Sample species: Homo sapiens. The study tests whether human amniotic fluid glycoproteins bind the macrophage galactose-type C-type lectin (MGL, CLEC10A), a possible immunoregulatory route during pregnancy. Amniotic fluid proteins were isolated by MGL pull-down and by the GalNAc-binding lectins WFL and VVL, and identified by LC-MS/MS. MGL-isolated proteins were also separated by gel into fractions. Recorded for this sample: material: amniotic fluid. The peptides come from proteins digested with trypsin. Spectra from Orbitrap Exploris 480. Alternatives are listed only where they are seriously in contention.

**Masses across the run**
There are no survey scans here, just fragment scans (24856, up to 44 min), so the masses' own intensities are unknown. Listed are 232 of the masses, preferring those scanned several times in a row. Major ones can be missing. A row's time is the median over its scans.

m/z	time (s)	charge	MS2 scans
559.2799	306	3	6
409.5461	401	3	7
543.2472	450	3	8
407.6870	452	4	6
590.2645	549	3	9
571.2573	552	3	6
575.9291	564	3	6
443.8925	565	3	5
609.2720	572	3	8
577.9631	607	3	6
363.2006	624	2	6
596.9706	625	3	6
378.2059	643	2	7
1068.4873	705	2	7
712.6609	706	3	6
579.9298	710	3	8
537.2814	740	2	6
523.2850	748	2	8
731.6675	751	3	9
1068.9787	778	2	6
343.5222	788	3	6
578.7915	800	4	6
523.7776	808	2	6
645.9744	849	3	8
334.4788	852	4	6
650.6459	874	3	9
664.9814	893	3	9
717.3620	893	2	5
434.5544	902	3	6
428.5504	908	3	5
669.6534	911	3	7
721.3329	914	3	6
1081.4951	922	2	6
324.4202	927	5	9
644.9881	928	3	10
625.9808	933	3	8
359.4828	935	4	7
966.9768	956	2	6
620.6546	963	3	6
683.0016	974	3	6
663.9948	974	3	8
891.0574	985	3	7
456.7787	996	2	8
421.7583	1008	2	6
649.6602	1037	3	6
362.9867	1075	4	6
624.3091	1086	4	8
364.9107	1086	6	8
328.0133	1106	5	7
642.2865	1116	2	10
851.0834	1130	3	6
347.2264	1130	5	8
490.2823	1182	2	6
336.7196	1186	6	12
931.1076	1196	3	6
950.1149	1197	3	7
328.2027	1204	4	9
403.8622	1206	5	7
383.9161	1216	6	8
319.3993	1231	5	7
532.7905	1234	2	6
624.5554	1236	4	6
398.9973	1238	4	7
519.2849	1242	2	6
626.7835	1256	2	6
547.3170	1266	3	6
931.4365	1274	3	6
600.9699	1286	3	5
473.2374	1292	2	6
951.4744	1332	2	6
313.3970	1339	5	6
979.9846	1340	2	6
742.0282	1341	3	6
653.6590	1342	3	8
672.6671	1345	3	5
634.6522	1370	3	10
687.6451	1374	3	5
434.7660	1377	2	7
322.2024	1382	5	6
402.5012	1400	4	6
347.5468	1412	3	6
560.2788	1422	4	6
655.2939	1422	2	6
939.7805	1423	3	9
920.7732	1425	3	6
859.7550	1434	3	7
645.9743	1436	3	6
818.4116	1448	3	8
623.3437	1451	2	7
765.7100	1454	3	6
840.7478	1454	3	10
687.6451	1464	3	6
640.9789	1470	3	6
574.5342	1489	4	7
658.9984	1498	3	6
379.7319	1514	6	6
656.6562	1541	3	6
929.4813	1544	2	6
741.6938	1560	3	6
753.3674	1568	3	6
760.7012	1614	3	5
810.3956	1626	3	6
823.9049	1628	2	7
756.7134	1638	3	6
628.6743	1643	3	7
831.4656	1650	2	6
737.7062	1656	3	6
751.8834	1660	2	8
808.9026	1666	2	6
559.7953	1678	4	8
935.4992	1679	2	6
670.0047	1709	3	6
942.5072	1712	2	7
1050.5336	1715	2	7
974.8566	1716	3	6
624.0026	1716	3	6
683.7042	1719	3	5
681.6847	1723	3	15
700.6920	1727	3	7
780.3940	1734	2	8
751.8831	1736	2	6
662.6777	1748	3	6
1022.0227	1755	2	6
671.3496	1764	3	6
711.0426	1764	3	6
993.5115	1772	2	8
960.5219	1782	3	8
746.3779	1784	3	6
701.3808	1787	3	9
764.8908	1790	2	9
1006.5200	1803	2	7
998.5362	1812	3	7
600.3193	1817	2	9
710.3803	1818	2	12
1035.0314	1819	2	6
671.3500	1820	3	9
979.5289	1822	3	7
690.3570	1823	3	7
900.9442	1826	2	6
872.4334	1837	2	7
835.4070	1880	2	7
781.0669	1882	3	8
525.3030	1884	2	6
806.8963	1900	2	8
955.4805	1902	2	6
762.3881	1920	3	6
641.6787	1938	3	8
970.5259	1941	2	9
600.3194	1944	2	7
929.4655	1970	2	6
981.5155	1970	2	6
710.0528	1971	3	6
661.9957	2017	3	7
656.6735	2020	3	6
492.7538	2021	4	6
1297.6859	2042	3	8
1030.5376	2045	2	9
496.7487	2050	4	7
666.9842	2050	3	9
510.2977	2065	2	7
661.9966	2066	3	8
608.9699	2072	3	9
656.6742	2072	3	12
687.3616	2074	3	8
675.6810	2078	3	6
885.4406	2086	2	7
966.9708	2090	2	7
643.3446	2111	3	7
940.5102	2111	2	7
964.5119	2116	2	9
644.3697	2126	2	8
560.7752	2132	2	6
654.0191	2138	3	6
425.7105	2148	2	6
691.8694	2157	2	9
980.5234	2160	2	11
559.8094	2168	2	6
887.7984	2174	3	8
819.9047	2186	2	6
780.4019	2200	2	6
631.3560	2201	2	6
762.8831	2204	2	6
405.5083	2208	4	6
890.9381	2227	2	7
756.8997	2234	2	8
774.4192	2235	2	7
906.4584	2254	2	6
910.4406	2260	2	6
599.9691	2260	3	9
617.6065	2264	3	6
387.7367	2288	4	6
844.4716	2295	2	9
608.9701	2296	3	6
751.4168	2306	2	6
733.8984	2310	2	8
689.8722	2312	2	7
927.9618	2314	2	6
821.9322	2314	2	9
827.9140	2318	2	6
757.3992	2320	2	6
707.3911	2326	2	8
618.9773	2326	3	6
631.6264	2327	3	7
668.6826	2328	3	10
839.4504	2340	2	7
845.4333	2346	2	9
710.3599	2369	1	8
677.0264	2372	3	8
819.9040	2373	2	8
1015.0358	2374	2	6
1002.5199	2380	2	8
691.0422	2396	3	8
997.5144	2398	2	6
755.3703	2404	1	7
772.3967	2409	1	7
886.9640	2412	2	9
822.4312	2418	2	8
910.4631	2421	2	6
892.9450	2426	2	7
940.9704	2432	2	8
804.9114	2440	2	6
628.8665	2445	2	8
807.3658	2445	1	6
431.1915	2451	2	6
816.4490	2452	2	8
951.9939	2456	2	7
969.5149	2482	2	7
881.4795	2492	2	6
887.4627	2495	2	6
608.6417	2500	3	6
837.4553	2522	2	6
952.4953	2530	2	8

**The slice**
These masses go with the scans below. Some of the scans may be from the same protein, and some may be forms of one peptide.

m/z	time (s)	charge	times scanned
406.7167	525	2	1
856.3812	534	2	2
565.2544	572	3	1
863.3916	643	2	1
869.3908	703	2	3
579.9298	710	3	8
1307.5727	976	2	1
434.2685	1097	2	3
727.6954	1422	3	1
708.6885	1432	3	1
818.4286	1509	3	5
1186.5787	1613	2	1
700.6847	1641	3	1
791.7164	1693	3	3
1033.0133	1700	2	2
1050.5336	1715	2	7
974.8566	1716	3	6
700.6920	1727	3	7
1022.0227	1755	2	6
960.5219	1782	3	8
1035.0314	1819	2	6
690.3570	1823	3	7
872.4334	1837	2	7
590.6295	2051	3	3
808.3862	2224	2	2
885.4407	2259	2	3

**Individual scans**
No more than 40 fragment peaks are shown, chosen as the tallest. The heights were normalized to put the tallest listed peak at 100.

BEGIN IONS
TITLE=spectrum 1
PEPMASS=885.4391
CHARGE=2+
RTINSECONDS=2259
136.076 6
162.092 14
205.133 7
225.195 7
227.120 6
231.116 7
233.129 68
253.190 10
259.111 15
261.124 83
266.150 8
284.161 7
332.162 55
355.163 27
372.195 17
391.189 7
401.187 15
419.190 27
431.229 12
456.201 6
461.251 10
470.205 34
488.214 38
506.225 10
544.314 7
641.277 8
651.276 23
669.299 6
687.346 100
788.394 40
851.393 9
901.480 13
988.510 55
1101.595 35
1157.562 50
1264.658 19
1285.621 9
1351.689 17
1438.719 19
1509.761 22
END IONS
Peak annotations: 461.251 -> y_3 | 687.346 -> y_5 | 788.394 -> y_6 | 901.480 -> y_7 | 988.510 -> y_8 | 1101.595 -> y_9 | 1264.658 -> y_10 | 1351.689 -> y_11 | 1438.719 -> y_12 | 1509.761 -> y_13 | 261.124 -> b_2 | 332.162 -> b_3 | 419.190 -> b_4 | 506.225 -> b_5 | 488.214 -> b_5-H2O | 651.276 -> b_6-H2O | 851.393 -> b_8-H2O | 162.092 -> a_1 | 233.129 -> a_2 | 355.163 -> int PEQ | 136.076 -> imm. Y
Proposed peptide: [Delta:H(2)C(2)]-YAASSYLSLTPEQWK, probable, 85%; another sequence or form, unlikely, 15%

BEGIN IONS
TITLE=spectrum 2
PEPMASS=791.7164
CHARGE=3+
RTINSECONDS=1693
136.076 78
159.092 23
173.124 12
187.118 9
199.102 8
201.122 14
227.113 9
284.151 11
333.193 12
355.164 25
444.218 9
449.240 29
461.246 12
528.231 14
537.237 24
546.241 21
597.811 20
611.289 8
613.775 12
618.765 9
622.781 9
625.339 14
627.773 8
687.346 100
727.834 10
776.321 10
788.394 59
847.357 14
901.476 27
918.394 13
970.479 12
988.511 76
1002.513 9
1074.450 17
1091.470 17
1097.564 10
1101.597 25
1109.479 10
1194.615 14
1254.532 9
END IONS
Peak annotations: 333.193 -> y_2 | 461.246 -> y_3 | 687.346 -> y_5 | 788.394 -> y_6 | 901.476 -> y_7 | 988.511 -> y_8 | 1101.597 -> y_9 | 1109.479 -> b_10 | 776.321 -> b_6-NH3 | 847.357 -> b_7-NH3 | 918.394 -> b_8-NH3 | 1091.470 -> b_10-H2O | 546.241 -> b_10-H2O^2 | 1254.532 -> b_11-H2O | 627.773 -> b_11-H2O^2 | 727.834 -> b_13-H2O^2 | 201.122 -> int LS | 136.076 -> imm. Y | 159.092 -> imm. W
Proposed peptide: QSNNK[Carboxymethyl]YAASSYLSLTPEQWK, unlikely, 35%; another sequence or form, likely, 65%

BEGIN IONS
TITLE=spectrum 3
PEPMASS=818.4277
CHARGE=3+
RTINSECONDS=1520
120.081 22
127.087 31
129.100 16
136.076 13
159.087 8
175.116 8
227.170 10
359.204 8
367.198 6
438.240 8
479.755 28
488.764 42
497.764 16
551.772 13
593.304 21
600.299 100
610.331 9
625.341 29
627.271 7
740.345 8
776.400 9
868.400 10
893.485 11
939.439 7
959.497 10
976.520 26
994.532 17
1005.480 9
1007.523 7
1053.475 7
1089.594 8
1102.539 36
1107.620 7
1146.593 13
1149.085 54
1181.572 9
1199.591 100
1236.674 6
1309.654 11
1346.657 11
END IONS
Peak annotations: 1005.480 -> y_9 | 1102.539 -> y_10 | 551.772 -> y_10^2 | 1199.591 -> y_11 | 600.299 -> y_11^2 | 1346.657 -> y_12 | 893.485 -> b_9 | 994.532 -> b_10 | 1107.620 -> b_11 | 1181.572 -> y_11-H2O | 776.400 -> b_8-H2O | 438.240 -> b_9-H2O^2 | 976.520 -> b_10-H2O | 488.764 -> b_10-H2O^2 | 1236.674 -> b_12-H2O | 120.081 -> imm. F
Proposed peptide: GQPKANPTVTLFPPSSEELQANK, probable, 90%

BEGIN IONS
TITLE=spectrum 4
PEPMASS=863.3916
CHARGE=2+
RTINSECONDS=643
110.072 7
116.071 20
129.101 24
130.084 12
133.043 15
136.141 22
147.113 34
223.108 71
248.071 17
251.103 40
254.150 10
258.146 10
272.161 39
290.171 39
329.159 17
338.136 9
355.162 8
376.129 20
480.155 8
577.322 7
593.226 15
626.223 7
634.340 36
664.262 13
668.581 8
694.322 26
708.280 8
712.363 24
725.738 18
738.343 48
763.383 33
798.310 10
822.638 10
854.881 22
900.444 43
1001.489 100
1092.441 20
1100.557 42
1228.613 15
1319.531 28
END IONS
Peak annotations: 147.113 -> y_1 | 290.171 -> y_2 | 577.322 -> y_5 | 634.340 -> y_6 | 763.383 -> y_7 | 900.444 -> y_8 | 1001.489 -> y_9 | 1100.557 -> y_10 | 1228.613 -> y_11 | 738.343 -> y_13^2 | 251.103 -> b_2 | 338.136 -> b_3 | 626.223 -> b_5 | 1092.441 -> b_9 | 129.101 -> y_1-H2O | 130.084 -> y_1-NH3 | 272.161 -> y_2-H2O | 480.155 -> b_4-H2O | 1319.531 -> b_12-H2O | 223.108 -> a_2 | 854.881 -> parent-NH3^2 | 248.071 -> int SC[Carbamidomethyl] | 376.129 -> int SC[Carbamidomethyl]Q | 110.072 -> imm. H | 133.043 -> imm. C(cam)
Proposed peptide: SYSC[Carbamidomethyl]QVTHEGSTVE[Methyl]K, probable, 90%

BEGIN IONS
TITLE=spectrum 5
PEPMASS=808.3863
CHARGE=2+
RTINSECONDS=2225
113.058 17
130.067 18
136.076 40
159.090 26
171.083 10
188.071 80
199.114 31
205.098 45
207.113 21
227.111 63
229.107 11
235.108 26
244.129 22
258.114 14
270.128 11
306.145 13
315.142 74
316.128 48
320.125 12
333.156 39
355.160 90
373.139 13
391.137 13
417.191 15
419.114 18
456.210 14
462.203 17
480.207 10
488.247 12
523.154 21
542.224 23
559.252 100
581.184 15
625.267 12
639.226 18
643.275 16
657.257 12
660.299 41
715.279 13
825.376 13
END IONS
Peak annotations: 205.098 -> y_1 | 333.156 -> y_2 | 462.203 -> y_3 | 559.252 -> y_4 | 660.299 -> y_5 | 235.108 -> b_2 | 306.145 -> b_3 | 480.207 -> b_5 | 643.275 -> b_6 | 316.128 -> y_2-NH3 | 542.224 -> y_4-NH3 | 625.267 -> b_6-H2O | 825.376 -> b_8-H2O | 207.113 -> a_2 | 355.160 -> int PEQ | 456.210 -> int TPEQ | 136.076 -> imm. Y | 159.090 -> imm. W
Proposed peptide: YAASSYLSLTPEQW, confident, 99%

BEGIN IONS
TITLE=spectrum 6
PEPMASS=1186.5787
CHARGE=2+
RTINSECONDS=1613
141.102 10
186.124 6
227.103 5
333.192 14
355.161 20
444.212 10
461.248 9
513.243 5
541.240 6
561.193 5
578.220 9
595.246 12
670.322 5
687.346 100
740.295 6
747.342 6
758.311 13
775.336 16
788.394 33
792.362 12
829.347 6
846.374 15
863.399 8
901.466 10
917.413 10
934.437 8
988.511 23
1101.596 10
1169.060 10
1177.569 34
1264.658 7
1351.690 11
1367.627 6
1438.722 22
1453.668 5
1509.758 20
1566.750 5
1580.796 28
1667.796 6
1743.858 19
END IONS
Against scan 1, the neutral mass is about 602.28 Da heavier. Recurring here: that scan's y_5, y_6, y_8, y_9, y_10, y_11, y_12 and y_13. Shifted by that mass: scan 1's b_2 to 863.399 (b_7 here), b_3 to 934.437 (b_8 here).
Peak annotations: 333.192 -> y_2 | 461.248 -> y_3 | 687.346 -> y_5 | 788.394 -> y_6 | 988.511 -> y_8 | 1101.596 -> y_9 | 1264.658 -> y_10 | 1351.690 -> y_11 | 1438.722 -> y_12 | 1509.758 -> y_13 | 1580.796 -> y_14 | 1743.858 -> y_15 | 792.362 -> b_6 | 863.399 -> b_7 | 934.437 -> b_8 | 670.322 -> y_5-NH3 | 775.336 -> b_6-NH3 | 846.374 -> b_7-NH3 | 917.413 -> b_8-NH3 | 1367.627 -> b_12-NH3 | 1453.668 -> b_13-H2O | 1566.750 -> b_14-H2O | 1667.796 -> b_15-H2O | 1177.569 -> parent-H2O^2 | 227.103 -> int PE | 355.161 -> int PEQ | 541.240 -> int PEQW
Proposed peptide: QSNNK[Carbamidomethyl]YAASSYLSLTPEQWK, possible, 60%; [Carbamidomethyl]-QSNNKYAASSYLSLTPEQWK, unlikely, 5%; another sequence or form, unlikely, 35%

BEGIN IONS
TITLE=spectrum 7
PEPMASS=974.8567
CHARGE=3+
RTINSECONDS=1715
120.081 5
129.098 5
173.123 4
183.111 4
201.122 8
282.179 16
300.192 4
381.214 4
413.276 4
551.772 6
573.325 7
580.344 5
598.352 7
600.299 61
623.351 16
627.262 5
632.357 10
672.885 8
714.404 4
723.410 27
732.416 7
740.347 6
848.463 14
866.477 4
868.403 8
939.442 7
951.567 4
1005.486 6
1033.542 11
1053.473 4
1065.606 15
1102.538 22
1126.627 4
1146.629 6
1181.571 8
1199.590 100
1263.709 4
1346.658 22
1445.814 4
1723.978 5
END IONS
Compared with scan 3, the neutral mass is about 469.29 Da heavier. The peaks in common include scan 3's y_9, y_10, y_10^2, y_11, y_11^2 and y_12.
Peak annotations: 1005.486 -> y_9 | 1102.538 -> y_10 | 551.772 -> y_10^2 | 1199.590 -> y_11 | 600.299 -> y_11^2 | 1346.658 -> y_12 | 201.122 -> b_2 | 300.192 -> b_3 | 413.276 -> b_4 | 598.352 -> b_6 | 951.567 -> b_9 | 1065.606 -> b_10 | 1263.709 -> b_12 | 632.357 -> b_12^2 | 732.416 -> b_14^2 | 1723.978 -> b_16 | 1181.571 -> y_11-H2O | 183.111 -> b_2-H2O | 282.179 -> b_3-H2O | 580.344 -> b_6-H2O | 623.351 -> b_12-H2O^2 | 672.885 -> b_13-H2O^2 | 1445.814 -> b_14-H2O | 723.410 -> b_14-H2O^2 | 627.262 -> int PPSSEE | 120.081 -> imm. F
Proposed peptide: VTVLGQPK[Carbamidomethyl]ANPTVTLFPPSSEELQANK, likely, 70%; another sequence or form, unlikely, 30%

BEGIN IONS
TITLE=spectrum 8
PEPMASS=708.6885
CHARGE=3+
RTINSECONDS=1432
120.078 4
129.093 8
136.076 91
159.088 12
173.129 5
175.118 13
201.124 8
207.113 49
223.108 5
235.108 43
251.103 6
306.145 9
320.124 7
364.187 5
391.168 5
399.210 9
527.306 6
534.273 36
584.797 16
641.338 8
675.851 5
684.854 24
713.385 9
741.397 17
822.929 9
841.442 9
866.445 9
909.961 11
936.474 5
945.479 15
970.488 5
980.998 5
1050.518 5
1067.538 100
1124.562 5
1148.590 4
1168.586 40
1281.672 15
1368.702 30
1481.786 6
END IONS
Compared with scan 5, this peptide measures about 508.29 Da heavier. Recurring here: that scan's b_2 and b_3. Shifted by that mass: scan 5's y_1 to 713.385 (y_5 here), y_2 to 841.442 (y_6 here), y_3 to 970.488 (y_7 here), y_4 to 1067.538 (y_8 here), y_5 to 1168.586 (y_9 here).
Peak annotations: 175.118 -> y_1 | 399.210 -> y_3 | 527.306 -> y_4 | 713.385 -> y_5 | 841.442 -> y_6 | 970.488 -> y_7 | 1067.538 -> y_8 | 534.273 -> y_8^2 | 1168.586 -> y_9 | 584.797 -> y_9^2 | 1281.672 -> y_10 | 641.338 -> y_10^2 | 1368.702 -> y_11 | 684.854 -> y_11^2 | 1481.786 -> y_12 | 741.397 -> y_12^2 | 822.929 -> y_13^2 | 866.445 -> y_14^2 | 909.961 -> y_15^2 | 945.479 -> y_16^2 | 980.998 -> y_17^2 | 235.108 -> b_2 | 306.145 -> b_3 | 1050.518 -> y_8-NH3 | 675.851 -> y_11-H2O^2 | 936.474 -> y_16-H2O^2 | 207.113 -> a_2 | 173.129 -> int LS-CO | 201.124 -> int LS | 223.108 -> int SY-CO | 251.103 -> int SY | 364.187 -> int SYL | 136.076 -> imm. Y
Proposed peptide: YAASSYLSLTPEQWKSHR, confident, 99%

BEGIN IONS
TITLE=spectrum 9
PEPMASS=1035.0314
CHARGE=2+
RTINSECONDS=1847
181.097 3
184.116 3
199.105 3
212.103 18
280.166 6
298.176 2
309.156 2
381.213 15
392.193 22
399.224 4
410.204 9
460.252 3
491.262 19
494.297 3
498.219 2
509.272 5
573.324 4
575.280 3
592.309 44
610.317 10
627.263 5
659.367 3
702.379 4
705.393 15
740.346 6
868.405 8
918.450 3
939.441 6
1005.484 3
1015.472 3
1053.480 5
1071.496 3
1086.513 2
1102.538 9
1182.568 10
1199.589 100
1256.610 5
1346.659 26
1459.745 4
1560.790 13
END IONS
Compared with scan 3, the neutral mass is about 384.21 Da lighter. The peaks in common include that scan's y_9, y_10, y_11 and y_12. Shifted by that mass: scan 3's b_9 to 509.272 (b_5 here), b_10 to 610.317 (b_6 here).
Peak annotations: 460.252 -> y_4 | 702.379 -> y_6 | 918.450 -> y_8 | 1005.484 -> y_9 | 1102.538 -> y_10 | 1199.589 -> y_11 | 1346.659 -> y_12 | 1459.745 -> y_13 | 1560.790 -> y_14 | 212.103 -> b_2 | 309.156 -> b_3 | 410.204 -> b_4 | 509.272 -> b_5 | 610.317 -> b_6 | 1182.568 -> y_11-NH3 | 392.193 -> b_4-H2O | 491.262 -> b_5-H2O | 592.309 -> b_6-H2O | 705.393 -> b_7-H2O | 280.166 -> int PTV-H2O | 298.176 -> int PTV | 399.224 -> int PTVT | 498.219 -> int PPSSE | 627.263 -> int PPSSEE
Proposed peptide: [Delta:H(2)C(2)]-ANPTVTLFPPSSEELQANK, probable, 90%

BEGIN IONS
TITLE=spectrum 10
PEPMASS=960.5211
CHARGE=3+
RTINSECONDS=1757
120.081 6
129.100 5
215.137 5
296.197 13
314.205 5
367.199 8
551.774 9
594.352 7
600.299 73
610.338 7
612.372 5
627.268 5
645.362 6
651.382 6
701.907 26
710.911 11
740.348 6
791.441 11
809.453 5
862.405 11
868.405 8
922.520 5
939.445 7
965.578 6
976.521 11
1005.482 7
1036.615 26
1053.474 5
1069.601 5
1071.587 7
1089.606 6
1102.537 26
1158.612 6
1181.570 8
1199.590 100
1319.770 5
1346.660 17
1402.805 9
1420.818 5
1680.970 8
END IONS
Peak annotations: no assignments
Proposed peptide: no confident match

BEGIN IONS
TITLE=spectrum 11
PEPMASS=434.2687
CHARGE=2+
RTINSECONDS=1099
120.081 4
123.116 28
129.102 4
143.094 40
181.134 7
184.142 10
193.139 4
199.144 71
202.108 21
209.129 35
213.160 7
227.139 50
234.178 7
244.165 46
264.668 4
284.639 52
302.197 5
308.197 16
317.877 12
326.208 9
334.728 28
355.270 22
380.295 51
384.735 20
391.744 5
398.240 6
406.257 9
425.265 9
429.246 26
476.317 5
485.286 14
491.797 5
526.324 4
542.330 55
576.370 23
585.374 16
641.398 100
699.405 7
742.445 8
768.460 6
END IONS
Peak annotations: 244.165 -> y_2 | 429.246 -> y_4 | 542.330 -> y_5 | 641.398 -> y_6 | 742.445 -> y_7 | 227.139 -> b_2 | 326.208 -> b_3 | 129.102 -> y_1-H2O | 209.129 -> b_2-H2O | 308.197 -> b_3-H2O | 199.144 -> a_2 | 425.265 -> parent-H2O^2 | 213.160 -> int VL | 398.240 -> int VLGQ
Proposed peptide: [Delta:H(2)C(2)]-VTVLGQPK, likely, 70%; another sequence or form, unlikely, 30%

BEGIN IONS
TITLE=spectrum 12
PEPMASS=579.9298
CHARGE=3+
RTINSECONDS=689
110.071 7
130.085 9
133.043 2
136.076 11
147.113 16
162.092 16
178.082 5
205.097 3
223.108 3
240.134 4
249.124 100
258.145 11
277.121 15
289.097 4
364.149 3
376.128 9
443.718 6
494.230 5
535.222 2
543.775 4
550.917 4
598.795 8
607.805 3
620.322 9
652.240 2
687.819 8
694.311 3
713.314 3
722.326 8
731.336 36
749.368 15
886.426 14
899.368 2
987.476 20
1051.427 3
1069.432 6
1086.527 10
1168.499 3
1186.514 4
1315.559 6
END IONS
Peak annotations: 147.113 -> y_1 | 620.322 -> y_6 | 749.368 -> y_7 | 886.426 -> y_8 | 443.718 -> y_8^2 | 987.476 -> y_9 | 543.775 -> y_10^2 | 607.805 -> y_11^2 | 687.819 -> y_12^2 | 731.336 -> y_13^2 | 277.121 -> b_2 | 364.149 -> b_3 | 652.240 -> b_5 | 130.085 -> y_1-NH3 | 258.145 -> y_2-H2O | 598.795 -> y_11-H2O^2 | 722.326 -> y_13-H2O^2 | 249.124 -> a_2 | 289.097 -> int C[Carbamidomethyl]Q | 376.128 -> int SC[Carbamidomethyl]Q | 110.071 -> imm. H | 133.043 -> imm. C(cam) | 136.076 -> imm. Y
Proposed peptide: [Delta:H(2)C(2)]-SYSC[Carbamidomethyl]QVTHEGSTVEK, likely, 75%; another sequence or form, unlikely, 25%

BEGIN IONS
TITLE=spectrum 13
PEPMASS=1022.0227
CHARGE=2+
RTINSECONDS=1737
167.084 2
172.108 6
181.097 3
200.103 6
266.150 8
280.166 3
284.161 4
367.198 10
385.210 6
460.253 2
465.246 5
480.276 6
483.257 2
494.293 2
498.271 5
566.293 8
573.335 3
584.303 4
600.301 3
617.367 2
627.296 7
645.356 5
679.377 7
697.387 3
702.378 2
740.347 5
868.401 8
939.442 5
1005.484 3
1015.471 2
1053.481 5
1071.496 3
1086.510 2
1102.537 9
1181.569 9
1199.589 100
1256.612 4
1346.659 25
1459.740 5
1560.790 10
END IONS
Against scan 9, the neutral mass is about 26.02 Da lighter. Shared peaks include scan 9's y_4, y_6, y_9, y_10, y_11, y_12, y_13 and y_14. Shifted by that mass: scan 9's b_5 to 483.257, b_6 to 584.303.
Peak annotations: 460.253 -> y_4 | 573.335 -> y_5 | 702.378 -> y_6 | 1005.484 -> y_9 | 1102.537 -> y_10 | 1199.589 -> y_11 | 600.301 -> y_11^2 | 1346.659 -> y_12 | 1459.740 -> y_13 | 1560.790 -> y_14 | 483.257 -> b_5 | 584.303 -> b_6 | 697.387 -> b_7 | 1181.569 -> y_11-H2O | 465.246 -> b_5-H2O | 566.293 -> b_6-H2O | 679.377 -> b_7-H2O | 172.108 -> int QA-CO | 200.103 -> int QA
Proposed peptide: ANPTVTLFPPSSEELQANK, confident, 99%

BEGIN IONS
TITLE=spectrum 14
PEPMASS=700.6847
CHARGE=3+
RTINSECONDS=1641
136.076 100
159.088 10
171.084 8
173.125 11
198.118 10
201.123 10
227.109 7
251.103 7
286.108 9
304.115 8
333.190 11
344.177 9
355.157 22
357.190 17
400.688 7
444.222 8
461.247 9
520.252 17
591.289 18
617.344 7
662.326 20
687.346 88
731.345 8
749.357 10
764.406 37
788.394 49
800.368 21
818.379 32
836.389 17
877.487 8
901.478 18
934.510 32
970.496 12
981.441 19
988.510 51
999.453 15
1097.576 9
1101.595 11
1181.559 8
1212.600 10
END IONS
Relative to scan 1, the neutral mass is about 330.17 Da heavier. Shared peaks include scan 1's y_3, y_5, y_6, y_7, y_8 and y_9. Moved by the same mass: scan 1's b_2 to 591.289 (b_5 here), b_3 to 662.326 (b_6 here), b_4 to 749.357 (b_7 here), b_5 to 836.389 (b_8 here).
Peak annotations: 333.190 -> y_2 | 461.247 -> y_3 | 687.346 -> y_5 | 344.177 -> y_5^2 | 788.394 -> y_6 | 901.478 -> y_7 | 988.510 -> y_8 | 1101.595 -> y_9 | 357.190 -> b_3 | 520.252 -> b_4 | 591.289 -> b_5 | 662.326 -> b_6 | 749.357 -> b_7 | 836.389 -> b_8 | 999.453 -> b_9 | 444.222 -> y_3-NH3 | 970.496 -> y_8-H2O | 731.345 -> b_7-H2O | 818.379 -> b_8-H2O | 981.441 -> b_9-H2O | 1181.559 -> b_11-H2O | 201.123 -> int LS | 251.103 -> int SY | 136.076 -> imm. Y
Proposed peptide: NNKYAASSYLSLTPEQWK, confident, 99%

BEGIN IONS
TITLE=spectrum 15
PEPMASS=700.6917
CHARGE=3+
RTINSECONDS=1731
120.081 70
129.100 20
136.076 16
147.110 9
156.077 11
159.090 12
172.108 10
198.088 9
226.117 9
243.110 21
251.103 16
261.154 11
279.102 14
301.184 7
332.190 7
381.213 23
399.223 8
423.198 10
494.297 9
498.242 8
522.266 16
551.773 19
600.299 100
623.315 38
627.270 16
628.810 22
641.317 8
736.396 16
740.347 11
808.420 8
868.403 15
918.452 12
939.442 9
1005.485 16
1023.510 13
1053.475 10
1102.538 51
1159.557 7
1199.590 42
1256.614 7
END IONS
Relative to scan 13, this peptide measures about 57.02 Da heavier. Shared peaks include scan 13's y_9, y_10, y_11 and y_11^2.
Peak annotations: 147.110 -> y_1 | 261.154 -> y_2 | 332.190 -> y_3 | 918.452 -> y_8 | 1005.485 -> y_9 | 1102.538 -> y_10 | 551.773 -> y_10^2 | 1199.590 -> y_11 | 600.299 -> y_11^2 | 243.110 -> b_2 | 423.198 -> b_4-H2O | 522.266 -> b_5-H2O | 623.315 -> b_6-H2O | 736.396 -> b_7-H2O | 399.223 -> int PTVT | 120.081 -> imm. F
Proposed peptide: [Carbamidomethyl]-ANPTVTLFPPSSEELQANK, likely, 70%; another sequence or form, unlikely, 30%

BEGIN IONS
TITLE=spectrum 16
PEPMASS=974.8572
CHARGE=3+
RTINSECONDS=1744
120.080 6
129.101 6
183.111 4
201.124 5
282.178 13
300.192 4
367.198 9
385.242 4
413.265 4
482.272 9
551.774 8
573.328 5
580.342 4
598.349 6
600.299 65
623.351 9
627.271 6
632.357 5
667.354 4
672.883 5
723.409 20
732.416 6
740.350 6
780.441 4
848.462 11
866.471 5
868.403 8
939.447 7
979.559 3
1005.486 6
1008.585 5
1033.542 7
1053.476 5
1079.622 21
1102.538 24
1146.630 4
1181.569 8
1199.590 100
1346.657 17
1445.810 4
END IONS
Peak annotations: no assignments
Proposed peptide: unidentified

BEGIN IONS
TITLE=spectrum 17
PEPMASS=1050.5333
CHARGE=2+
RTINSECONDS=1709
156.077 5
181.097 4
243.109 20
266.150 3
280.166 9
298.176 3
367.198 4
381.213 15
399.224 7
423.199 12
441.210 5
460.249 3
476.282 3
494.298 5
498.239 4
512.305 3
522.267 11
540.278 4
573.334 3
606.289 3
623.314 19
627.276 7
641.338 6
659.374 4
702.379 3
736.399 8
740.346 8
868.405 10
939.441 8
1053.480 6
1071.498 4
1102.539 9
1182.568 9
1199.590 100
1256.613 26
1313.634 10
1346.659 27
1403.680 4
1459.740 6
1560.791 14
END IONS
Compared with scan 13, this peptide measures about 57.02 Da heavier. The peaks in common include that scan's y_4, y_5, y_6, y_10, y_11, y_12, y_13 and y_14. Shifted by that mass: that scan's b_5 to 540.278.
Peak annotations: 460.249 -> y_4 | 573.334 -> y_5 | 702.379 -> y_6 | 1102.539 -> y_10 | 1199.590 -> y_11 | 1346.659 -> y_12 | 1459.740 -> y_13 | 1560.791 -> y_14 | 243.109 -> b_2 | 441.210 -> b_4 | 540.278 -> b_5 | 1182.568 -> y_11-NH3 | 423.199 -> b_4-H2O | 522.267 -> b_5-H2O | 623.314 -> b_6-H2O | 736.399 -> b_7-H2O | 280.166 -> int PTV-H2O | 298.176 -> int PTV | 399.224 -> int PTVT | 512.305 -> int PTVTL | 659.374 -> int PTVTLF
Proposed peptide: [Carbamidomethyl]-ANPTVTLFPPSSEELQANK, likely, 70%; another sequence or form, unlikely, 30%

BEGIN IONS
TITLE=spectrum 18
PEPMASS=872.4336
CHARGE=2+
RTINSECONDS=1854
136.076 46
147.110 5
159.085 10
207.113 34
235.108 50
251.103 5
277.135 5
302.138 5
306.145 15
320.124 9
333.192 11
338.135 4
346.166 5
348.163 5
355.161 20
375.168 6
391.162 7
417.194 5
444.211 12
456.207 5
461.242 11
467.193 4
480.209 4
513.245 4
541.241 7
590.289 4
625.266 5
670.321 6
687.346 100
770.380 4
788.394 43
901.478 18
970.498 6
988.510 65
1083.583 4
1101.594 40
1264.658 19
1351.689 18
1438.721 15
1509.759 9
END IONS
Against scan 1, the neutral mass is about 26.01 Da lighter. Recurring here: that scan's y_6, y_7, y_8, y_9, y_10, y_11, y_12 and y_13. Moved by the same mass: scan 1's b_2 to 235.108, b_3 to 306.145, b_5 to 480.209.
Peak annotations: 333.192 -> y_2 | 590.289 -> y_4 | 687.346 -> y_5 | 788.394 -> y_6 | 901.478 -> y_7 | 988.510 -> y_8 | 1101.594 -> y_9 | 1264.658 -> y_10 | 1351.689 -> y_11 | 1438.721 -> y_12 | 1509.759 -> y_13 | 235.108 -> b_2 | 306.145 -> b_3 | 480.209 -> b_5 | 670.321 -> y_5-NH3 | 770.380 -> y_6-H2O | 970.498 -> y_8-H2O | 1083.583 -> y_9-H2O | 375.168 -> b_4-H2O | 625.266 -> b_6-H2O | 207.113 -> a_2 | 251.103 -> int SY | 320.124 -> int SSY-H2O | 338.135 -> int SSY | 355.161 -> int PEQ | 456.207 -> int TPEQ | 541.241 -> int PEQW | 136.076 -> imm. Y
Proposed peptide: YAASSYLSLTPEQWK, confident, 99%

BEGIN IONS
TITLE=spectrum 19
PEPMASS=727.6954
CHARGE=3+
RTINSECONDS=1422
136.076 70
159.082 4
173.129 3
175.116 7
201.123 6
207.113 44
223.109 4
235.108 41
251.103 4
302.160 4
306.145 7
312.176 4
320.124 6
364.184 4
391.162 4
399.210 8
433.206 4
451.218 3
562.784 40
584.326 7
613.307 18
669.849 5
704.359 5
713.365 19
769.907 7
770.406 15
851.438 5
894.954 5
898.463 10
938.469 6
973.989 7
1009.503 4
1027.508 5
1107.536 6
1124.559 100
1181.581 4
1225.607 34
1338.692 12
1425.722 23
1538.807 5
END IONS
Against scan 8, the neutral mass is about 57.02 Da heavier. The peaks in common include that scan's b_2, b_3, y_1 and y_3. Shifted by that mass: scan 8's y_4 to 584.326, y_5 to 770.406, y_6 to 898.463, y_7 to 1027.508, y_8 to 1124.559.
Peak annotations: 175.116 -> y_1 | 312.176 -> y_2 | 399.210 -> y_3 | 584.326 -> y_4 | 770.406 -> y_5 | 898.463 -> y_6 | 1027.508 -> y_7 | 1124.559 -> y_8 | 562.784 -> y_8^2 | 1225.607 -> y_9 | 613.307 -> y_9^2 | 1338.692 -> y_10 | 669.849 -> y_10^2 | 1425.722 -> y_11 | 713.365 -> y_11^2 | 1538.807 -> y_12 | 769.907 -> y_12^2 | 851.438 -> y_13^2 | 894.954 -> y_14^2 | 938.469 -> y_15^2 | 973.989 -> y_16^2 | 1009.503 -> y_17^2 | 235.108 -> b_2 | 306.145 -> b_3 | 1107.536 -> y_8-NH3 | 704.359 -> y_11-H2O^2 | 207.113 -> a_2 | 173.129 -> int LS-CO | 201.123 -> int LS | 223.109 -> int SY-CO | 251.103 -> int SY | 364.184 -> int SYL | 451.218 -> int SSYL | 136.076 -> imm. Y
Proposed peptide: YAASSYLSLTPEQWK[Carbamidomethyl]SHR, probable, 90%

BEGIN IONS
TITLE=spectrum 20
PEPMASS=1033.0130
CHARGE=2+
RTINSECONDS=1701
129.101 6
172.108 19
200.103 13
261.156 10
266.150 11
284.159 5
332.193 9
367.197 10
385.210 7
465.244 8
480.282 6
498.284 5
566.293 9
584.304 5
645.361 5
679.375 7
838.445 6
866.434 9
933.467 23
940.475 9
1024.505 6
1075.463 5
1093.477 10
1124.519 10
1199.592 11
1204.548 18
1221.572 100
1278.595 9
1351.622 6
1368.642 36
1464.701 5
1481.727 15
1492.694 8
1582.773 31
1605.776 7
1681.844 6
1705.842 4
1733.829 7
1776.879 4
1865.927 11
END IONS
Relative to scan 13, the neutral mass is about 21.98 Da heavier. Recurring here: that scan's b_6. Shifted by that mass: that scan's y_10 to 1124.519, y_11 to 1221.572, y_12 to 1368.642, y_13 to 1481.727, y_14 to 1582.773.
Peak annotations: 261.156 -> y_2 | 332.193 -> y_3 | 1124.519 -> y_10 | 1221.572 -> y_11 | 1368.642 -> y_12 | 1481.727 -> y_13 | 1582.773 -> y_14 | 1681.844 -> y_15 | 940.475 -> y_17^2 | 584.304 -> b_6 | 1492.694 -> b_14 | 1605.776 -> b_15 | 1733.829 -> b_16 | 129.101 -> y_1-H2O | 1204.548 -> y_11-NH3 | 1351.622 -> y_12-NH3 | 1464.701 -> y_13-NH3 | 465.244 -> b_5-H2O | 566.293 -> b_6-H2O | 679.375 -> b_7-H2O | 1705.842 -> a_16 | 1024.505 -> parent-NH3^2 | 172.108 -> int QA-CO | 200.103 -> int QA
Proposed peptide: ANPTVTLFPPSSEELQANK plus a sodium ion in place of a proton (+21.982 Da), site not determined, probable, 90%

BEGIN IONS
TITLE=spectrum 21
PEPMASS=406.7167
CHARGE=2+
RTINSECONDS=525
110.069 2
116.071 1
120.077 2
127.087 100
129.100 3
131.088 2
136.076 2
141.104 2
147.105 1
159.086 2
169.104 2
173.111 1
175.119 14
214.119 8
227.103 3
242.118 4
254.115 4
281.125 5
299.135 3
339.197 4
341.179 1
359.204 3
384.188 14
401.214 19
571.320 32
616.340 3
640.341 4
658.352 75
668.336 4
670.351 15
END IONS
Peak annotations: 175.119 -> y_1 | 401.214 -> y_3 | 571.320 -> y_5 | 658.352 -> y_6 | 299.135 -> b_4 | 384.188 -> y_3-NH3 | 640.341 -> y_6-H2O | 281.125 -> b_4-H2O | 127.087 -> a_2 | 214.119 -> a_3 | 227.103 -> int EP
Proposed peptide: GPSGLEPR, confident, 98%

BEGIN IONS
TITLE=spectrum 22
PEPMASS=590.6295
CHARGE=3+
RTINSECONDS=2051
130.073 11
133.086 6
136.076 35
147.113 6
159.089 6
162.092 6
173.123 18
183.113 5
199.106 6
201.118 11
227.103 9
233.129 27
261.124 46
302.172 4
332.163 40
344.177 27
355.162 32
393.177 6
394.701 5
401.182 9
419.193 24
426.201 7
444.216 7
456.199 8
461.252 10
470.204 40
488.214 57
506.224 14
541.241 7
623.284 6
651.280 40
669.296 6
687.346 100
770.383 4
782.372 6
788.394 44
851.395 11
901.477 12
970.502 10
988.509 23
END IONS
The same neutral mass as scan 1, in a different charge state, but 3 min earlier. Shared peaks include that scan's b_3, b_4, b_5, y_3, y_5, y_6, y_7 and y_8.
Peak annotations: 147.113 -> y_1 | 461.252 -> y_3 | 687.346 -> y_5 | 344.177 -> y_5^2 | 788.394 -> y_6 | 394.701 -> y_6^2 | 901.477 -> y_7 | 988.509 -> y_8 | 261.124 -> b_2 | 332.163 -> b_3 | 419.193 -> b_4 | 506.224 -> b_5 | 782.372 -> b_7 | 770.383 -> y_6-H2O | 970.502 -> y_8-H2O | 401.182 -> b_4-H2O | 488.214 -> b_5-H2O | 651.280 -> b_6-H2O | 851.395 -> b_8-H2O | 162.092 -> a_1 | 233.129 -> a_2 | 227.103 -> int PE | 302.172 -> int SLT | 355.162 -> int PEQ | 541.241 -> int PEQW | 136.076 -> imm. Y | 159.089 -> imm. W
Proposed peptide: [Delta:H(2)C(2)]-YAASSYLSLTPEQWK, probable, 90%

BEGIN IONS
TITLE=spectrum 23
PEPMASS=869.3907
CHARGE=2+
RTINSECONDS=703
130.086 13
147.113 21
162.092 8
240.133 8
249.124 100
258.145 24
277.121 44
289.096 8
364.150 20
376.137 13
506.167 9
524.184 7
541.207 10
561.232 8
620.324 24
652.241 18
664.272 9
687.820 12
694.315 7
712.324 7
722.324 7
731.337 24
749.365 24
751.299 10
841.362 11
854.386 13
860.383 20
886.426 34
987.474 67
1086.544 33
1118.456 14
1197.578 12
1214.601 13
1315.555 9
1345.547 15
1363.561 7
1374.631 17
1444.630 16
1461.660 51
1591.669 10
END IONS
Peak annotations: 147.113 -> y_1 | 620.324 -> y_6 | 749.365 -> y_7 | 886.426 -> y_8 | 987.474 -> y_9 | 1086.544 -> y_10 | 1214.601 -> y_11 | 1374.631 -> y_12 | 687.820 -> y_12^2 | 1461.660 -> y_13 | 731.337 -> y_13^2 | 277.121 -> b_2 | 364.150 -> b_3 | 524.184 -> b_4 | 652.241 -> b_5 | 1118.456 -> b_9 | 1363.561 -> b_12 | 1591.669 -> b_14 | 130.086 -> y_1-NH3 | 258.145 -> y_2-H2O | 1197.578 -> y_11-NH3 | 722.324 -> y_13-H2O^2 | 506.167 -> b_4-H2O | 1345.547 -> b_12-H2O | 249.124 -> a_2 | 860.383 -> parent-H2O^2 | 289.096 -> int C[Carbamidomethyl]Q
Proposed peptide: [Delta:H(2)C(2)]-SYSC[Carbamidomethyl]QVTHEGSTVEK, possible, 55%; another sequence or form, possible, 45%

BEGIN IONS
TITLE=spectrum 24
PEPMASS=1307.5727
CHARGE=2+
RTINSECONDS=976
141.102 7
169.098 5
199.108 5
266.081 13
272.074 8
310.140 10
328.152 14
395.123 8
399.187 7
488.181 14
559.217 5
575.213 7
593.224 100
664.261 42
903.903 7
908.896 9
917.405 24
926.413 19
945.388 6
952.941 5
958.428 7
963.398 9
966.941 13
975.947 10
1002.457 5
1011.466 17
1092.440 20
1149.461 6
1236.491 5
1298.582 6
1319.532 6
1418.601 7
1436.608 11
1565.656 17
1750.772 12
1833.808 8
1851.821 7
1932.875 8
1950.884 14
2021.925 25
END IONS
Peak annotations: 266.081 -> y_2 | 395.123 -> y_3 | 593.224 -> y_5 | 664.261 -> y_6 | 963.398 -> b_8 | 1092.440 -> b_9 | 1149.461 -> b_10 | 1236.491 -> b_11 | 1436.608 -> b_13 | 1565.656 -> b_14 | 1750.772 -> b_15 | 1851.821 -> b_16 | 926.413 -> b_16^2 | 1950.884 -> b_17 | 975.947 -> b_17^2 | 2021.925 -> b_18 | 1011.466 -> b_18^2 | 575.213 -> y_5-H2O | 945.388 -> b_8-H2O | 1319.532 -> b_12-H2O | 1418.601 -> b_13-H2O | 1833.808 -> b_16-H2O | 917.405 -> b_16-H2O^2 | 1932.875 -> b_17-H2O | 966.941 -> b_17-H2O^2 | 1002.457 -> b_18-H2O^2 | 310.140 -> a_3 | 141.102 -> int AP-CO | 169.098 -> int AP | 199.108 -> int PT | 328.152 -> int PTE | 399.187 -> int APTE | 488.181 -> int PTEC[Carbamidomethyl]
Proposed peptide: SYSC[Carbamidomethyl]QVTHEGSTVEK[Carbamidomethyl]TVAPTEC[Carbamidomethyl]S, probable, 90%

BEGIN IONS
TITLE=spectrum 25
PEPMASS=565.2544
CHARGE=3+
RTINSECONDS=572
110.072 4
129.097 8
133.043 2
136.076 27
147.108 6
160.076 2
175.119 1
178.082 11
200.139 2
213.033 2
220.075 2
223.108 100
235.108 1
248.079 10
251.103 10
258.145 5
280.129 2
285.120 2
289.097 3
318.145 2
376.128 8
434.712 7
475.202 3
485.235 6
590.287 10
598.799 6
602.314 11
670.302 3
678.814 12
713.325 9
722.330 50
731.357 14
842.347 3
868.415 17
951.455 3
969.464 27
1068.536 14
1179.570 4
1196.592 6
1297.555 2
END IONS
Peak annotations: 258.145 -> y_2 | 602.314 -> y_6 | 731.357 -> y_7 | 868.415 -> y_8 | 434.712 -> y_8^2 | 969.464 -> y_9 | 485.235 -> y_9^2 | 1068.536 -> y_10 | 1196.592 -> y_11 | 598.799 -> y_11^2 | 678.814 -> y_12^2 | 722.330 -> y_13^2 | 251.103 -> b_2 | 951.455 -> y_9-H2O | 1179.570 -> y_11-NH3 | 590.287 -> y_11-NH3^2 | 670.302 -> y_12-NH3^2 | 713.325 -> y_13-H2O^2 | 223.108 -> a_2 | 289.097 -> int C[Carbamidomethyl]Q | 376.128 -> int SC[Carbamidomethyl]Q | 110.072 -> imm. H | 133.043 -> imm. C(cam) | 136.076 -> imm. Y
Proposed peptide: SYSC[Carbamidomethyl]QVTHEGSTVE[Dehydrated]K, unlikely, 30%; SYSC[Carbamidomethyl]QVTHEGS[Dehydrated]TVEK, unlikely, 25%; SYSC[Carbamidomethyl]QVTHEGST[Dehydrated]VEK, unlikely, 25%; another sequence or form, unlikely, 20%

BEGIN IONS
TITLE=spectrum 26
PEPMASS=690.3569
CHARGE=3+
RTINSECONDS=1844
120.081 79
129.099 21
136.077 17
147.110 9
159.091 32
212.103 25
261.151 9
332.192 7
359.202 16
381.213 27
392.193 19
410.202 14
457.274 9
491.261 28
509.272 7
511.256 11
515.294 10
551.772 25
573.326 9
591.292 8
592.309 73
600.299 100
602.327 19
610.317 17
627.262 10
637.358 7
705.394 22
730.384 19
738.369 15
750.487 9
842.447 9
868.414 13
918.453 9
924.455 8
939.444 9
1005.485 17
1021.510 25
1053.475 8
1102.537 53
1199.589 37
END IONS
The same neutral mass as scan 9, at another charge and at about the same time. The peaks in common include that scan's b_2, b_4, b_5, b_6, y_8, y_9, y_10 and y_11.
Peak annotations: 332.192 -> y_3 | 918.453 -> y_8 | 1005.485 -> y_9 | 1102.537 -> y_10 | 551.772 -> y_10^2 | 1199.589 -> y_11 | 600.299 -> y_11^2 | 212.103 -> b_2 | 410.202 -> b_4 | 509.272 -> b_5 | 610.317 -> b_6 | 591.292 -> y_11-H2O^2 | 392.193 -> b_4-H2O | 491.261 -> b_5-H2O | 592.309 -> b_6-H2O | 705.394 -> b_7-H2O | 627.262 -> int PPSSEE | 120.081 -> imm. F
Proposed peptide: [Delta:H(2)C(2)]-ANPTVTLFPPSSEELQANK, probable, 90%

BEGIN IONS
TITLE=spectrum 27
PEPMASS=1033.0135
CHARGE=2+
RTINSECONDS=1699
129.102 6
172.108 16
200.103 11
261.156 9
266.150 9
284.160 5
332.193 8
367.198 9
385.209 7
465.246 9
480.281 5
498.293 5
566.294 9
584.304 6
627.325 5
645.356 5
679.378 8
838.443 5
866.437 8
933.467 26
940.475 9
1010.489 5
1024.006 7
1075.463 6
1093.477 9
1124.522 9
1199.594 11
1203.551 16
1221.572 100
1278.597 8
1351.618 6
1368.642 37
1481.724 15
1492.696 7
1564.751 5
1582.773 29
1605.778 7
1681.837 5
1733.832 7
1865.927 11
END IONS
The same precursor as scan 20 and at about the same time. A modification may sit on another residue here, which would move the fragments between the two sites. Shared peaks include that scan's y_3, y_10, y_11, y_12, y_13, y_14, y_15 and y_17^2.
Peak annotations: 261.156 -> y_2 | 332.193 -> y_3 | 1124.522 -> y_10 | 1221.572 -> y_11 | 1368.642 -> y_12 | 1481.724 -> y_13 | 1582.773 -> y_14 | 1681.837 -> y_15 | 940.475 -> y_17^2 | 584.304 -> b_6 | 1492.696 -> b_14 | 1605.778 -> b_15 | 1733.832 -> b_16 | 129.102 -> y_1-H2O | 1351.618 -> y_12-NH3 | 1564.751 -> y_14-H2O | 465.246 -> b_5-H2O | 566.294 -> b_6-H2O | 679.378 -> b_7-H2O | 1024.006 -> parent-H2O^2 | 172.108 -> int QA-CO | 200.103 -> int QA
Proposed peptide: ANPTVTLFPPSSEELQANK + a sodium ion in place of a proton (+21.982 Da) (site open), probable, 90%

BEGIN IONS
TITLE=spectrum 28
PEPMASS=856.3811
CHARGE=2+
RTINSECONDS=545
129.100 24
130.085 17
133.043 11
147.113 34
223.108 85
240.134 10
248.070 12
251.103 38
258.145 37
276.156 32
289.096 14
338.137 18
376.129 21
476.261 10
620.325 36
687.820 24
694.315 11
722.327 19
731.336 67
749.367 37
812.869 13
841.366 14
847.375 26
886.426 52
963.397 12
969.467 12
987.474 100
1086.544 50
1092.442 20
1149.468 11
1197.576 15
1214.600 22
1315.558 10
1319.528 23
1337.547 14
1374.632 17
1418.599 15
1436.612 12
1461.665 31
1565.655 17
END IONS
Relative to scan 4, the neutral mass is about 14.02 Da lighter. Recurring here: scan 4's b_2, b_3, b_9 and y_1. Moved by the same mass: that scan's y_2 to 276.156, y_6 to 620.325, y_7 to 749.367, y_8 to 886.426, y_9 to 987.474.
Peak annotations: 147.113 -> y_1 | 276.156 -> y_2 | 620.325 -> y_6 | 749.367 -> y_7 | 886.426 -> y_8 | 987.474 -> y_9 | 1086.544 -> y_10 | 1214.600 -> y_11 | 1374.632 -> y_12 | 687.820 -> y_12^2 | 1461.665 -> y_13 | 731.336 -> y_13^2 | 812.869 -> y_14^2 | 251.103 -> b_2 | 338.137 -> b_3 | 963.397 -> b_8 | 1092.442 -> b_9 | 1149.468 -> b_10 | 1337.547 -> b_12 | 1436.612 -> b_13 | 1565.655 -> b_14 | 130.085 -> y_1-NH3 | 258.145 -> y_2-H2O | 969.467 -> y_9-H2O | 1197.576 -> y_11-NH3 | 722.327 -> y_13-H2O^2 | 1319.528 -> b_12-H2O | 1418.599 -> b_13-H2O | 223.108 -> a_2 | 847.375 -> parent-H2O^2 | 248.070 -> int SC[Carbamidomethyl] | 289.096 -> int C[Carbamidomethyl]Q | 376.129 -> int SC[Carbamidomethyl]Q | 133.043 -> imm. C(cam)
Proposed peptide: SYSC[Carbamidomethyl]QVTHEGSTVEK, confident, 99%

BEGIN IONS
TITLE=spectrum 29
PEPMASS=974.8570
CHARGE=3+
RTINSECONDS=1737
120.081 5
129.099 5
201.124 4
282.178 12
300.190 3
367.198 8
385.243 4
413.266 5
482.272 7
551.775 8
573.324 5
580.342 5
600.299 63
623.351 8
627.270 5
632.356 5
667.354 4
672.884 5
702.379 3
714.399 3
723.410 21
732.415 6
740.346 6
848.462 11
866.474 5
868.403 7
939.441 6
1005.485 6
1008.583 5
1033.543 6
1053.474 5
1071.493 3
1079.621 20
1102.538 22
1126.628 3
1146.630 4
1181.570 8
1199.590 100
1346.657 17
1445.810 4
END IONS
Peak annotations: no assignments
Proposed peptide: not identified

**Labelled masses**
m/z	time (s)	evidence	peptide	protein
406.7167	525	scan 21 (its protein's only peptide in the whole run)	GPSGLEPR	GPR179 (rests on one peptide)
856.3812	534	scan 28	SYSC[Carbamidomethyl]QVTHEGSTVEK	Immunoglobulin lambda-1 light chain (P0DOX8) (or a close relative)
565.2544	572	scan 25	SYSC[Carbamidomethyl]QVTHEGSTVE[Dehydrated]K (site uncertain)	Immunoglobulin lambda-1 light chain (P0DOX8) (or a close relative)
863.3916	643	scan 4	SYSC[Carbamidomethyl]QVTHEGSTVE[Methyl]K	Immunoglobulin lambda-1 light chain (P0DOX8) (or a close relative)
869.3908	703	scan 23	[Delta:H(2)C(2)]-SYSC[Carbamidomethyl]QVTHEGSTVEK (uncertain)	Immunoglobulin lambda-1 light chain (P0DOX8) (or a close relative), if the peptide is right
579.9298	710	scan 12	[Delta:H(2)C(2)]-SYSC[Carbamidomethyl]QVTHEGSTVEK (uncertain)	Immunoglobulin lambda-1 light chain (P0DOX8) (or a close relative), if the peptide is right
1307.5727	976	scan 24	SYSC[Carbamidomethyl]QVTHEGSTVEK[Carbamidomethyl]TVAPTEC[Carbamidomethyl]S	Immunoglobulin lambda-1 light chain (P0DOX8) (or a close relative)
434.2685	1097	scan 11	[Delta:H(2)C(2)]-VTVLGQPK (uncertain)	Immunoglobulin lambda-1 light chain (P0DOX8) (or a close relative), if the peptide is right
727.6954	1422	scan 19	YAASSYLSLTPEQWK[Carbamidomethyl]SHR	Immunoglobulin lambda-1 light chain (P0DOX8) (or a close relative)
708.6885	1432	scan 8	YAASSYLSLTPEQWKSHR	Immunoglobulin lambda-1 light chain (P0DOX8) (or a close relative)
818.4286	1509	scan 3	GQPKANPTVTLFPPSSEELQANK	Immunoglobulin lambda-1 light chain (P0DOX8) (or a close relative)
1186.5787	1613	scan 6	QSNNK[Carbamidomethyl]YAASSYLSLTPEQWK (uncertain)	Immunoglobulin lambda-1 light chain (P0DOX8) (or a close relative), if the peptide is right
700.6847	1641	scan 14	NNKYAASSYLSLTPEQWK	Immunoglobulin lambda-1 light chain (P0DOX8) (or a close relative)
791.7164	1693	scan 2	QSNNK[Carboxymethyl]YAASSYLSLTPEQWK (only a guess)	Immunoglobulin lambda-1 light chain (P0DOX8) (or a close relative), if the peptide is right
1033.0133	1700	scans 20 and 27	ANPTVTLFPPSSEELQANK and a sodium ion in place of a proton (+21.982 Da), position not fixed by the fragments	Immunoglobulin lambda-1 light chain (P0DOX8) (or a close relative)
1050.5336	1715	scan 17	[Carbamidomethyl]-ANPTVTLFPPSSEELQANK (uncertain)	Immunoglobulin lambda-1 light chain (P0DOX8) (or a close relative), if the peptide is right
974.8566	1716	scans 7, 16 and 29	VTVLGQPK[Carbamidomethyl]ANPTVTLFPPSSEELQANK (uncertain)	Immunoglobulin lambda-1 light chain (P0DOX8) (or a close relative), if the peptide is right
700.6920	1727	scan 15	[Carbamidomethyl]-ANPTVTLFPPSSEELQANK (uncertain)	Immunoglobulin lambda-1 light chain (P0DOX8) (or a close relative), if the peptide is right
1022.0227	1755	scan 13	ANPTVTLFPPSSEELQANK	Immunoglobulin lambda-1 light chain (P0DOX8) (or a close relative)
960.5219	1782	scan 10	not assigned	-
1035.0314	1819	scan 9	[Delta:H(2)C(2)]-ANPTVTLFPPSSEELQANK	Immunoglobulin lambda-1 light chain (P0DOX8) (or a close relative)
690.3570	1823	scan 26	[Delta:H(2)C(2)]-ANPTVTLFPPSSEELQANK	Immunoglobulin lambda-1 light chain (P0DOX8) (or a close relative)
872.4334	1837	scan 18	YAASSYLSLTPEQWK	Immunoglobulin lambda-1 light chain (P0DOX8) (or a close relative)
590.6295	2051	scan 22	[Delta:H(2)C(2)]-YAASSYLSLTPEQWK	Immunoglobulin lambda-1 light chain (P0DOX8) (or a close relative)
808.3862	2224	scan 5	YAASSYLSLTPEQW	Immunoglobulin lambda-1 light chain (P0DOX8) (or a close relative)
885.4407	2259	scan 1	[Delta:H(2)C(2)]-YAASSYLSLTPEQWK	Immunoglobulin lambda-1 light chain (P0DOX8) (or a close relative)

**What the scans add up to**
- Scans 1, 3, 4, 5, 8, 9, 13, 14, 18, 19, 20, 22, 24, 25, 26, 27 and 28: 8 peptides of Immunoglobulin lambda-1 light chain (P0DOX8). These scans cover residues 111-133 and 173-216 of its 216 residues. Each could also come from a close relative. Scans 2, 6, 7, 11, 12, 15, 17 and 23 may belong here too.